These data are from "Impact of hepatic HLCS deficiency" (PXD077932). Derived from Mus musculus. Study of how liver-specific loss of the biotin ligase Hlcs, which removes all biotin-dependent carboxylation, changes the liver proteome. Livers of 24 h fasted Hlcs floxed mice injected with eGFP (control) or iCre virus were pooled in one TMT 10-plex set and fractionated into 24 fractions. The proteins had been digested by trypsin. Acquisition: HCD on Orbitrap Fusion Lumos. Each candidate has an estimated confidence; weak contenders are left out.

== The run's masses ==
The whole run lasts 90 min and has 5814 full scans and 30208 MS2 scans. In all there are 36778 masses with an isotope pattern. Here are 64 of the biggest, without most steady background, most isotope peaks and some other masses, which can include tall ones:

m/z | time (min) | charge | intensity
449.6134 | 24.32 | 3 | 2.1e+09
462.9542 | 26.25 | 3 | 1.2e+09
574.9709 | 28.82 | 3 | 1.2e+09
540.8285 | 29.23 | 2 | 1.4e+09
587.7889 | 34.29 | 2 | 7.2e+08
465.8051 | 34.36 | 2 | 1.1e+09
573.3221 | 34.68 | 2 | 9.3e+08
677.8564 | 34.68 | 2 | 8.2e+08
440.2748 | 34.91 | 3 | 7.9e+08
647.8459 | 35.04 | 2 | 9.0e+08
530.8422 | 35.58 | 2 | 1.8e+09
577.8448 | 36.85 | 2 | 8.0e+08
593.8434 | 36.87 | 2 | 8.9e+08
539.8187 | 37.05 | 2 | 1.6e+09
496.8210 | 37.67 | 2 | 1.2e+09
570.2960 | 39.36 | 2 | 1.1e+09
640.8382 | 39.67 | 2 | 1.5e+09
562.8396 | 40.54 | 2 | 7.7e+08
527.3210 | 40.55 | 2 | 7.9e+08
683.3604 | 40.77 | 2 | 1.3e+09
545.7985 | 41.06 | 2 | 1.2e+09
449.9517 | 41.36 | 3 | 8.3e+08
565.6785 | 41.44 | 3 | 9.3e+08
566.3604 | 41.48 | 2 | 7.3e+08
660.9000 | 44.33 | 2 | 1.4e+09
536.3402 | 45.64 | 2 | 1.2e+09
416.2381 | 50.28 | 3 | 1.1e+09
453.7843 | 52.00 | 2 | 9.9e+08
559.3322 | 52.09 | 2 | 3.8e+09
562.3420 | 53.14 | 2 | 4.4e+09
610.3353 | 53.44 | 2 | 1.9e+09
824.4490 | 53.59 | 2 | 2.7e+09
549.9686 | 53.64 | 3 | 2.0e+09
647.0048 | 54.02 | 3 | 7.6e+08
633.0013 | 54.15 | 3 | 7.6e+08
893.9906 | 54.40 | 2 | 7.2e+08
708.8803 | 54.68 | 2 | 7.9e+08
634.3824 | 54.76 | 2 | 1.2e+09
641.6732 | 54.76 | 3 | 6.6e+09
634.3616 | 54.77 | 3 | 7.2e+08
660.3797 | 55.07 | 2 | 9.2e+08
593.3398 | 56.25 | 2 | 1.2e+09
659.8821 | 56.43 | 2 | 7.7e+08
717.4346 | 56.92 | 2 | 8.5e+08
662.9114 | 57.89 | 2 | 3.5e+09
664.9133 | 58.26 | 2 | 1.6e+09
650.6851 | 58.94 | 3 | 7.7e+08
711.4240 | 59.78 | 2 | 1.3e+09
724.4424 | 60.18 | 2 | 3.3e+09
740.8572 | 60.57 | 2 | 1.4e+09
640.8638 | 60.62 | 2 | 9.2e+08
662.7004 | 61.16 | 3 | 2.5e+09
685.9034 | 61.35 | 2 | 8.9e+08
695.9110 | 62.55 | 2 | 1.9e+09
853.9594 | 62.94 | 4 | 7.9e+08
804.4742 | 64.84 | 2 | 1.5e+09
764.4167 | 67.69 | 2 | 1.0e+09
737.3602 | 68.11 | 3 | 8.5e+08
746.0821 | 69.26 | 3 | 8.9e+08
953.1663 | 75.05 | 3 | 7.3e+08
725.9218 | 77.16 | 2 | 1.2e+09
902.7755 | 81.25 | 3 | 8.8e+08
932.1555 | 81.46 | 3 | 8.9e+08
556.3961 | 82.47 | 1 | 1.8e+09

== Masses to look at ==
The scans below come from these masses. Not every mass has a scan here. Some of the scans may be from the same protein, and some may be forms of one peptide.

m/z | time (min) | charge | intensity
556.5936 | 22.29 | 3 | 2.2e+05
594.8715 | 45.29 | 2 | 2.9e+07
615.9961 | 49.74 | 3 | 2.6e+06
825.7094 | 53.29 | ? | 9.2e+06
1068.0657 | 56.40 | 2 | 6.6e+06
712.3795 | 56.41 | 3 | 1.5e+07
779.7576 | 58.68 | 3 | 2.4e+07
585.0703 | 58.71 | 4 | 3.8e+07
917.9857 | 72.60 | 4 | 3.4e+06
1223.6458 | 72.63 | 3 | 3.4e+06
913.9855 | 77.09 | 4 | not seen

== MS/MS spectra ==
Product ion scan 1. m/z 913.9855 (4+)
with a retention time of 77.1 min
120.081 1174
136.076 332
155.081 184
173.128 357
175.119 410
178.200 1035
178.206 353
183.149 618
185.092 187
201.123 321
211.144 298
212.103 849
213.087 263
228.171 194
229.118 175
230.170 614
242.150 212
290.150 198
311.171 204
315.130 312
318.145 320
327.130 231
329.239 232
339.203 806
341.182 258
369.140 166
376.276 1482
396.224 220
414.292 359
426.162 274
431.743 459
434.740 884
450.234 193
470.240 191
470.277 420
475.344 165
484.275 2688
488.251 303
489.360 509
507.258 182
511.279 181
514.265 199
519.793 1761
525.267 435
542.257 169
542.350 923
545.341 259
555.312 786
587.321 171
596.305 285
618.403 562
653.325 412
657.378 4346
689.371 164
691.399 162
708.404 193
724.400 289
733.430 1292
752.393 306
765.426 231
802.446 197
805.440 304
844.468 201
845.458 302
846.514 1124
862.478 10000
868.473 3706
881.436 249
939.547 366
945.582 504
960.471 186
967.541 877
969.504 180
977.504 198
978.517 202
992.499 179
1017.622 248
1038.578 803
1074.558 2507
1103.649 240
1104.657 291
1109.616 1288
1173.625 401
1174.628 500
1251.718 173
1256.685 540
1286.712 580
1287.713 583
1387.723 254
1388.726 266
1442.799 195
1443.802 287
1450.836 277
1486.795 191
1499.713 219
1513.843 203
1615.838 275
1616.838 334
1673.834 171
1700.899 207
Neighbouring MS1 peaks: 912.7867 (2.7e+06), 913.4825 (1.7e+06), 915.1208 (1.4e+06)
Matched peaks:
120.081: imm F
136.076: imm Y
155.081: int PG
175.119: y(1)
183.149: int PI-CO
185.092: int DP-CO
201.123: int VE-CO
211.144: int PI
212.103: int PN
213.087: int DP
229.118: int VE
230.170: whole tag
242.150: int LQ
290.150: int AAF
311.171: int PNV
315.130: int QGE
318.145: int PGY
327.130: int DPN
339.203: int PIQ
396.224: int PIQG
414.292: b(2)
431.743: y(8)(2+)
525.267: int PIQGE
542.350: b(3)
545.341: y(5)
587.321: y(11)(2+)
596.305: int PIQGEA
657.378: b(4)
708.404: y(6)
765.426: y(7)
844.468: y(8)-H2O
845.458: y(8)-NH3
862.478: y(8)
868.473: b(6)
939.547: a(7)
960.471: y(9)-NH3
967.541: b(7)
977.504: y(9)
1038.578: b(8)
1074.558: y(10)
1109.616: b(9)
1173.625: y(11)
1174.628: y(11) M+1
1256.685: b(10)
1286.712: y(12)
1287.713: y(12) M+1
1387.723: b(11)
1388.726: b(11) M+1
1442.799: y(14)
1443.802: y(14) M+1
1486.795: b(12)
1513.843: y(15)
1615.838: b(13)
1616.838: b(13) M+1
Peptide candidates:
1. [+229.1629]-ALQDPNVAAFMVEPIQGEAGVIVPDPGYLTGVR (almost certain)
From: Ornithine aminotransferase, mitochondrial (Oat, P29758)

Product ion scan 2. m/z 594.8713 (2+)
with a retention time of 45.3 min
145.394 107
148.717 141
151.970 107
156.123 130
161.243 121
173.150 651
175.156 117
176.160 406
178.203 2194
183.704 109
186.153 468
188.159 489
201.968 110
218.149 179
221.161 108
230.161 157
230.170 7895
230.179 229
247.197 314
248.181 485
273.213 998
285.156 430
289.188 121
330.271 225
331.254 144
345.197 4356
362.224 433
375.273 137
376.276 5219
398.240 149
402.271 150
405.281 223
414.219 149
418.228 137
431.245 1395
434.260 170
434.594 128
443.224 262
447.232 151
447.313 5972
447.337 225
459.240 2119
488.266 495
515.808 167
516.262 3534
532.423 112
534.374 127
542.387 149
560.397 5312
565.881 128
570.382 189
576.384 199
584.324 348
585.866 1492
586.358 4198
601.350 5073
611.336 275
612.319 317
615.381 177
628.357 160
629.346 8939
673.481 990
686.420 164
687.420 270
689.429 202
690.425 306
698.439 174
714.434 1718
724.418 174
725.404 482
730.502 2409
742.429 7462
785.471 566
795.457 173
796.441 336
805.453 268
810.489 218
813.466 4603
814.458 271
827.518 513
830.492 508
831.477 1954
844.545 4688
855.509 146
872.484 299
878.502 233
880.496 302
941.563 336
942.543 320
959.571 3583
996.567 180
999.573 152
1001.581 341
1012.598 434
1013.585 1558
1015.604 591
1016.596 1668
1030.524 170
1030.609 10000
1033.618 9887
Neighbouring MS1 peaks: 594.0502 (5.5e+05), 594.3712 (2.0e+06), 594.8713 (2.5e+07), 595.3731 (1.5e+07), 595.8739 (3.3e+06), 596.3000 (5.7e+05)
Matched peaks:
230.170: whole tag
285.156: int NGL
345.197: b(1)
376.276: y(1)
398.240: int NGLL
431.245: a(2)
447.313: y(2)
459.240: b(2)
488.266: a(3)
516.262: b(3)
542.387: y(3)-H2O
560.397: y(3)
585.866: parent-H2O(2+)
586.358: parent-NH3(2+)
601.350: a(4)
611.336: b(4)-H2O
612.319: b(4)-NH3
629.346: b(4)
673.481: y(4)
714.434: a(5)
724.418: b(5)-H2O
725.404: b(5)-NH3
730.502: y(5)
742.429: b(5)
785.471: a(6)
795.457: b(6)-H2O
796.441: b(6)-NH3
813.466: b(6)
827.518: y(6)-NH3
844.545: y(6)
Peptide candidates:
1. [+229.1629]-DNGLLAK[+229.1629] (almost certain)
From: Ornithine aminotransferase, mitochondrial (Oat, P29758)

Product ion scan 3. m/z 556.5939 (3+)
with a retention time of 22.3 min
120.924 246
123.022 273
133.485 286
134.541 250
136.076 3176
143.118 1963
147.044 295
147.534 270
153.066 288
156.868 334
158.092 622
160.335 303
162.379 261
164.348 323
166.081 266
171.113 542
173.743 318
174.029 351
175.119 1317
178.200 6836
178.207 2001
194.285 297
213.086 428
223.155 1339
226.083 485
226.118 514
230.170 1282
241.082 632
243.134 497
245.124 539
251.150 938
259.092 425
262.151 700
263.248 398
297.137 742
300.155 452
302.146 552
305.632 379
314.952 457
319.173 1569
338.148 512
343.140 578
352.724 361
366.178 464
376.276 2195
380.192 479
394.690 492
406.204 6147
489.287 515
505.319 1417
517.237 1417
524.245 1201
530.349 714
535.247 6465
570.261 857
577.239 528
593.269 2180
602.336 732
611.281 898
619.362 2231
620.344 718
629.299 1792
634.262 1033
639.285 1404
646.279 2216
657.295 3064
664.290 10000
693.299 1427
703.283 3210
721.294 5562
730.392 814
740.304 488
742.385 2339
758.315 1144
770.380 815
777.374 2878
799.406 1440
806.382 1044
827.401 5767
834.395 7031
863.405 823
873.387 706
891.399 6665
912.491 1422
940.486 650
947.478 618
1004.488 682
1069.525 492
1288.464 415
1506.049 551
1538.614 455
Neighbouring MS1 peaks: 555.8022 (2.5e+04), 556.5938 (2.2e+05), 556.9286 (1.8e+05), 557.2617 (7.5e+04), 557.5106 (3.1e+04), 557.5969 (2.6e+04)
Matched peaks:
143.118: int LG-CO
158.092: y(1)-NH3
171.113: int LG
175.119: y(1)
241.082: int EE-H2O
243.134: int LE
245.124: y(2)-NH3
259.092: int EE
262.151: y(2)
300.155: int GLE
302.146: y(3)-NH3
319.173: y(3)
406.204: y(4)
517.237: y(5)-H2O
535.247: y(5)
570.261: b(6)-CH4SO
577.239: b(5)
634.262: b(6)
646.279: y(6)-H2O
657.295: b(7)-CH4SO
664.290: y(6)
693.299: a(7)
703.283: b(7)-H2O
721.294: b(7)
770.380: b(8)-CH4SO
777.374: y(7)
827.401: b(9)-CH4SO
834.395: y(8)
863.405: a(9)
873.387: b(9)-H2O
891.399: b(9)
940.486: b(10)-CH4SO
947.478: y(9)
1004.488: b(10)
1069.525: b(11)-CH4SO
Peptide candidates:
1. RM[+15.9949]EGSGSLGLEESGSR (almost certain)
From: Nuclear inhibitor of protein phosphatase 1 (Ppp1r8, Q8R3G1)

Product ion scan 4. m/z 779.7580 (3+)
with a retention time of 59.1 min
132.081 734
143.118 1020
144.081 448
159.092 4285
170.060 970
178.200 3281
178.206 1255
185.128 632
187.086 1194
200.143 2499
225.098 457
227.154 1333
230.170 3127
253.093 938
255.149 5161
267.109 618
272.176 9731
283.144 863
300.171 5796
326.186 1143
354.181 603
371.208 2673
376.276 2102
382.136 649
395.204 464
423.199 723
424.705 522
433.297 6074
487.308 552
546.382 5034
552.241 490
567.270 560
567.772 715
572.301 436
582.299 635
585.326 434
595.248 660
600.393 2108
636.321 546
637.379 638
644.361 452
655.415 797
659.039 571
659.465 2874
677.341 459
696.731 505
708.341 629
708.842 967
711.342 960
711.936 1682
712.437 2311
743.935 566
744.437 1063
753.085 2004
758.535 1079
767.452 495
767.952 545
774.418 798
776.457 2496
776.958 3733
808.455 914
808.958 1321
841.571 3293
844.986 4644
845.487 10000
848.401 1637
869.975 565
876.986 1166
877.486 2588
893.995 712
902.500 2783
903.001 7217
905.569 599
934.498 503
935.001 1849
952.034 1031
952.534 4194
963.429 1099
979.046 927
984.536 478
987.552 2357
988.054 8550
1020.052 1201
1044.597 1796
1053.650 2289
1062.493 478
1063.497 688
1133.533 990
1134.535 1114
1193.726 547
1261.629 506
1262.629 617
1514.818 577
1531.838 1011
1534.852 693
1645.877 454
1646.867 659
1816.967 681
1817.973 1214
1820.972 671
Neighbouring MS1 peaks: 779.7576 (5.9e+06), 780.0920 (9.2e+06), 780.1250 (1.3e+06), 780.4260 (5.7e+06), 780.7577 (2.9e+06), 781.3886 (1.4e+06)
Matched peaks:
159.092: imm W
230.170: whole tag
272.176: a(2)
300.171: b(2)
371.208: b(3)
376.276: y(1)
382.136: int DHE
423.199: int AVDH
433.297: y(2)
546.382: y(3)
637.379: y(9)(2+)
659.465: y(4)
708.341: b(12)-NH3(2+)
708.842: b(12)-NH3(2+) M+1
711.936: y(11)-CH4SO(2+)
712.437: y(11)-CH4SO(2+) M+1
743.935: y(11)(2+)
758.535: y(5)
776.457: y(12)-CH4SO(2+)
776.958: y(12)-CH4SO(2+) M+1
808.455: y(12)(2+)
808.958: y(12)(2+) M+1
841.571: y(6)-CH4SO
844.986: y(13)-CH4SO(2+)
876.986: y(13)(2+)
902.500: y(14)-CH4SO(2+)
905.569: y(6)
934.498: y(14)(2+)
1053.650: y(8)-CH4SO
Peptide candidates:
1. WLAVDHENVRPDM[+15.9949]VLLGK[+229.1629] (almost certain)
From: Ornithine aminotransferase, mitochondrial (Oat, P29758)

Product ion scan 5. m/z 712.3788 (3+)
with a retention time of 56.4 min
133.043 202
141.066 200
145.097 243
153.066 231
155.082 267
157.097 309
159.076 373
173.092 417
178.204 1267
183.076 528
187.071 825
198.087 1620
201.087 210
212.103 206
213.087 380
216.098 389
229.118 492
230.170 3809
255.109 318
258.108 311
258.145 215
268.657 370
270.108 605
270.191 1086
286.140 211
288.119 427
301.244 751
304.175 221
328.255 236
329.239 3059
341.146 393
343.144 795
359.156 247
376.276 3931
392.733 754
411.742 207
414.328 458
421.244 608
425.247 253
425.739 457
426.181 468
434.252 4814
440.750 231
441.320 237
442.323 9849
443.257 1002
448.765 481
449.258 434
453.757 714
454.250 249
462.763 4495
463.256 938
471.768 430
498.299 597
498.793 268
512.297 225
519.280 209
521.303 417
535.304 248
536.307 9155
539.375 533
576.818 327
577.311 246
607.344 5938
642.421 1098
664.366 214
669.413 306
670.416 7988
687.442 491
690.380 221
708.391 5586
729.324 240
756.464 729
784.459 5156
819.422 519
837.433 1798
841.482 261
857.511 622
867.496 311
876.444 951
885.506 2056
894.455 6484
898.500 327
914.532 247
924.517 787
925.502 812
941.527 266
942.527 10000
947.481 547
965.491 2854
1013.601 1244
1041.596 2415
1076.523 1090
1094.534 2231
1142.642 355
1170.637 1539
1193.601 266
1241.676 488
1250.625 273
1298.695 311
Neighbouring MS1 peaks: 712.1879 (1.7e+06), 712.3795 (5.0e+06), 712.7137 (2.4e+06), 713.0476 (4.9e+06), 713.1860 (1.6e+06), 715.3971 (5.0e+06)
Matched peaks:
133.043: imm C(cam)
141.066: int TG-H2O
145.097: int TA-CO
155.082: int TA-H2O
157.097: int GV
159.076: int TG
173.092: int TA
183.076: int EA-H2O
187.071: int GE
198.087: int NT-H2O
201.087: int EA
216.098: int NT
229.118: int VE
230.170: whole tag
258.108: int EAG
258.145: int TGV
268.657: y(2)(2+)
270.108: int GET-H2O
286.140: int GVE
288.119: int GET
301.244: a(1)
304.175: y(3)(2+)
329.239: b(1)
343.144: int PMN
359.156: int AGET
376.276: y(1)
414.328: a(2)
442.323: b(2)
519.280: y(2)-NH3
536.307: y(2)
539.375: b(3)
607.344: y(3)
642.421: a(4)
670.416: b(4)
690.380: y(4)-H2O
708.391: y(4)
756.464: a(5)
784.459: b(5)
819.422: y(5)-H2O
837.433: y(5)
857.511: a(6)
867.496: b(6)-H2O
876.444: y(6)-H2O
885.506: b(6)
894.455: y(6)
914.532: a(7)
924.517: b(7)-H2O
925.502: b(7)-NH3
942.527: b(7)
947.481: y(7)-H2O
965.491: y(7)
1013.601: a(8)
1041.596: b(8)
1076.523: y(8)-H2O
1094.534: y(8)
1142.642: a(9)
1170.637: b(9)
1193.601: y(9)
1241.676: b(10)
1250.625: y(10)
1298.695: b(11)
Peptide candidates:
1. [+229.1629]-VLPMNTGVEAGETAC[+57.0215]K[+229.1629] (almost certain)
From: Ornithine aminotransferase, mitochondrial (Oat, P29758)

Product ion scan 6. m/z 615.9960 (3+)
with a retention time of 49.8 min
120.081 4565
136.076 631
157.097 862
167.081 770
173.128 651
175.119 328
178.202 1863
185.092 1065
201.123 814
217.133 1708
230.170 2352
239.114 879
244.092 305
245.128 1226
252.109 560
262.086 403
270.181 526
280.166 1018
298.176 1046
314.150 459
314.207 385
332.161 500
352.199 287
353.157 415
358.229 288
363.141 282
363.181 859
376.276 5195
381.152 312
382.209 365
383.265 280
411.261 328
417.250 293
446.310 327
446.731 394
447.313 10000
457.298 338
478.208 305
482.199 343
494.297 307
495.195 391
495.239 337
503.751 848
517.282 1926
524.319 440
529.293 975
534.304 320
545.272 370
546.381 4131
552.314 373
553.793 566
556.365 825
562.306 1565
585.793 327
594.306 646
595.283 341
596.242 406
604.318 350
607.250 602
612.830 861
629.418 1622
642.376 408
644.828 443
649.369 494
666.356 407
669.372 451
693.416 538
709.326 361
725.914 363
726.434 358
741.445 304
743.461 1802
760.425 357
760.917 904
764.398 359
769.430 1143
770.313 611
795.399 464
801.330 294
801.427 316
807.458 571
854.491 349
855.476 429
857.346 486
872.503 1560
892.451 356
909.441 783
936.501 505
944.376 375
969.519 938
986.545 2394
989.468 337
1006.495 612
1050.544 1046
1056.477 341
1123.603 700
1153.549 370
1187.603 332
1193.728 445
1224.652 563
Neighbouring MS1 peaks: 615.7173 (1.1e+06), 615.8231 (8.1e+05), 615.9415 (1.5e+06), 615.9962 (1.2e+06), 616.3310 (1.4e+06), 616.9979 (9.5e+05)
Matched peaks:
120.081: imm F
217.133: a(2)
230.170: whole tag
245.128: b(2)
280.166: int PSL-H2O
298.176: int PSL
314.150: b(3)-H2O
314.207: int SLL
332.161: b(3)
352.199: int LTH
353.157: int THN
363.141: int HNE-H2O
376.276: y(1)
381.152: int HNE
411.261: int PSLL
447.313: y(2)
482.199: int THNE
495.195: int HNEN
546.381: y(3)
562.306: y(8)-CH4SO(2+)
585.793: y(8)-NH3(2+)
594.306: y(8)(2+)
612.830: y(9)-CH4SO(2+)
629.418: y(4)-CH4SO
644.828: y(9)(2+)
649.369: int PSLLTH
693.416: y(4)
743.461: y(5)-CH4SO
769.430: y(12)-CH4SO(2+)
801.427: y(12)(2+)
807.458: y(5)
872.503: y(6)-CH4SO
936.501: y(6)
986.545: y(7)-CH4SO
1050.544: y(7)
1123.603: y(8)-CH4SO
1187.603: y(8)
1224.652: y(9)-CH4SO
Peptide candidates:
1. FPSLLTHNENM[+15.9949]VAK[+229.1629] (almost certain)
From: Large ribosomal subunit protein uL1 (Rpl10a, P53026)

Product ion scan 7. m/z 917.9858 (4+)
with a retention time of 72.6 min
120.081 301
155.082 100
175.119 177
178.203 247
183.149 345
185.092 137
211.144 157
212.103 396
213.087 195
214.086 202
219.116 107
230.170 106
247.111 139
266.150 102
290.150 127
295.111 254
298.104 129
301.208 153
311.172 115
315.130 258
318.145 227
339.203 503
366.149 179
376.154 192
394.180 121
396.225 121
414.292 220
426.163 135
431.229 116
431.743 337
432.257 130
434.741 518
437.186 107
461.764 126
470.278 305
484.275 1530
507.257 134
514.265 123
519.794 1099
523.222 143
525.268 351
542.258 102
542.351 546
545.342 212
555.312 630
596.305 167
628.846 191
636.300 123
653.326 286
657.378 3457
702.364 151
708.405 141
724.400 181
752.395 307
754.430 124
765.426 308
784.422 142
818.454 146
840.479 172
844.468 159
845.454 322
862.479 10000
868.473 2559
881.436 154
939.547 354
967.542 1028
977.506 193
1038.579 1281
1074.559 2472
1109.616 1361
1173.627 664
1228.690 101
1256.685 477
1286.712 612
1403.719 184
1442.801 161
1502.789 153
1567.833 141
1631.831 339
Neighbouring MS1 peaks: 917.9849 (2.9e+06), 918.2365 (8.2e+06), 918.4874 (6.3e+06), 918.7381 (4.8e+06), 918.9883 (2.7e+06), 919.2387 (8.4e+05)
Compared with scan 1, the neutral mass is about 16.00 Da heavier. The peaks in common include scan 1's y(7), y(8), y(8)(2+), y(9), y(10), y(11), y(12) and y(14). Moved by the same mass: scan 1's b(11) to 1403.719, b(12) to 1502.789, b(13) to 1631.831.
Matched peaks:
120.081: imm F
155.082: int PG
175.119: y(1)
183.149: int PI-CO
185.092: int DP-CO
211.144: int PI
212.103: int PN
213.087: int DP
219.116: int M[+15.9949]V-CO
230.170: whole tag
247.111: int M[+15.9949]V
290.150: int AAF
295.111: int FM[+15.9949]
301.208: b(1)
311.172: int PNV
315.130: int QGE
318.145: int PGY
339.203: int PIQ
366.149: int AFM[+15.9949]
376.154: int M[+15.9949]VE
394.180: int FM[+15.9949]V
396.225: int PIQG
414.292: b(2)
431.229: int PGYL
431.743: y(8)(2+)
432.257: y(4)
437.186: int AAFM[+15.9949]
523.222: int FM[+15.9949]VE
525.268: int PIQGE
542.351: b(3)
545.342: y(5)
596.305: int PIQGEA
657.378: b(4)
708.405: y(6)
754.430: b(5)
765.426: y(7)
840.479: a(6)
844.468: y(8)-H2O
845.454: y(8)-NH3
862.479: y(8)
868.473: b(6)
939.547: a(7)
967.542: b(7)
977.506: y(9)
1038.579: b(8)
1074.559: y(10)
1109.616: b(9)
1173.627: y(11)
1228.690: a(10)
1256.685: b(10)
1286.712: y(12)
1403.719: b(11)
1442.801: y(14)
1502.789: b(12)
1567.833: b(13)-CH4SO
1631.831: b(13)
Peptide candidates:
1. [+229.1629]-ALQDPNVAAFM[+15.9949]VEPIQGEAGVIVPDPGYLTGVR (almost certain)
From: Ornithine aminotransferase, mitochondrial (Oat, P29758)

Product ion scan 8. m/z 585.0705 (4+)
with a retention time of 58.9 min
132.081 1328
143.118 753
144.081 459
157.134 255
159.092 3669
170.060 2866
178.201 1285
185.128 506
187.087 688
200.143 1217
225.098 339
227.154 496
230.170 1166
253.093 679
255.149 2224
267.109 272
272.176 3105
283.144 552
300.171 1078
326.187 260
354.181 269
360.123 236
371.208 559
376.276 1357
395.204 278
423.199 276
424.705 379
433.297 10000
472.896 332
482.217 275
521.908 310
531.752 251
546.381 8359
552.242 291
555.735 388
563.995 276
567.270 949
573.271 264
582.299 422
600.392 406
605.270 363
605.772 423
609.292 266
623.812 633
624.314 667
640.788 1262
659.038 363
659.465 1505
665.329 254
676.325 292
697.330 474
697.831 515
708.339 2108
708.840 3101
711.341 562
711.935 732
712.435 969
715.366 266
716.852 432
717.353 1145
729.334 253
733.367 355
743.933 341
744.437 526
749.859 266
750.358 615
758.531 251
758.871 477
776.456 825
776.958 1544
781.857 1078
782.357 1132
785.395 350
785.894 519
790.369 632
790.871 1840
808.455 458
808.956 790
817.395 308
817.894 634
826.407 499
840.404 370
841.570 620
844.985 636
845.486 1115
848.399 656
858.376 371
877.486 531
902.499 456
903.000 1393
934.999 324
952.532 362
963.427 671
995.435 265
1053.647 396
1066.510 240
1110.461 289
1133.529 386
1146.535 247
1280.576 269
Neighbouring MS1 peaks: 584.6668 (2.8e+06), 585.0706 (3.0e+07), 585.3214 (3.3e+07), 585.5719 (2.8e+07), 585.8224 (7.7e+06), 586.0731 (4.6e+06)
The same neutral mass as scan 4, at another charge and at about the same time. The peaks in common include that scan's b(3), y(1), y(2), y(3), y(4), y(5), y(11)(2+) and y(12)(2+).
Matched peaks:
159.092: imm W
230.170: whole tag
272.176: a(2)
300.171: b(2)
360.123: int PDM[+15.9949]
371.208: b(3)
376.276: y(1)
423.199: int AVDH
433.297: y(2)
546.381: y(3)
659.465: y(4)
708.339: b(12)-NH3(2+)
708.840: b(12)-NH3(2+) M+1
711.935: y(11)-CH4SO(2+)
712.435: y(11)-CH4SO(2+) M+1
716.852: b(12)(2+)
743.933: y(11)(2+)
744.437: y(11)(2+) M+1
758.531: y(5)
776.456: y(12)-CH4SO(2+)
776.958: y(12)-CH4SO(2+) M+1
781.857: b(13)-NH3(2+)
782.357: b(13)-NH3(2+) M+1
790.369: b(13)(2+)
808.455: y(12)(2+)
808.956: y(12)(2+) M+1
841.570: y(6)-CH4SO
1053.647: y(8)-CH4SO
Peptide candidates:
1. WLAVDHENVRPDM[+15.9949]VLLGK[+229.1629] (almost certain)
From: Ornithine aminotransferase, mitochondrial (Oat, P29758)

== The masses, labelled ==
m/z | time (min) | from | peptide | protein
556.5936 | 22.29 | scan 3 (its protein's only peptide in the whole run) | RM[+15.9949]EGSGSLGLEESGSR | Ppp1r8 (rests on one peptide)
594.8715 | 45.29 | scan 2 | [+229.1629]-DNGLLAK[+229.1629] | Oat
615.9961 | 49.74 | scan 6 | FPSLLTHNENM[+15.9949]VAK[+229.1629] | Rpl10a
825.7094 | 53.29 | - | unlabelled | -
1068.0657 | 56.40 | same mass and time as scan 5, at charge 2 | [+229.1629]-VLPMNTGVEAGETAC[+57.0215]K[+229.1629] | Oat
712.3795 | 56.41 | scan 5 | [+229.1629]-VLPMNTGVEAGETAC[+57.0215]K[+229.1629] | Oat
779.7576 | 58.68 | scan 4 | WLAVDHENVRPDM[+15.9949]VLLGK[+229.1629] | Oat
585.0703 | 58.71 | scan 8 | WLAVDHENVRPDM[+15.9949]VLLGK[+229.1629] | Oat
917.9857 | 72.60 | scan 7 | [+229.1629]-ALQDPNVAAFM[+15.9949]VEPIQGEAGVIVPDPGYLTGVR | Oat
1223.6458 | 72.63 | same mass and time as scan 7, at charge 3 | [+229.1629]-ALQDPNVAAFM[+15.9949]VEPIQGEAGVIVPDPGYLTGVR | Oat
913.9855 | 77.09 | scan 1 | [+229.1629]-ALQDPNVAAFMVEPIQGEAGVIVPDPGYLTGVR | Oat

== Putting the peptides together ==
- Scans 1, 2, 4, 5, 7 and 8: 4 peptides of Ornithine aminotransferase, mitochondrial (Oat, P29758). These scans cover residues 136-151, 218-250, 275-292 and 399-405 of its 439 residues.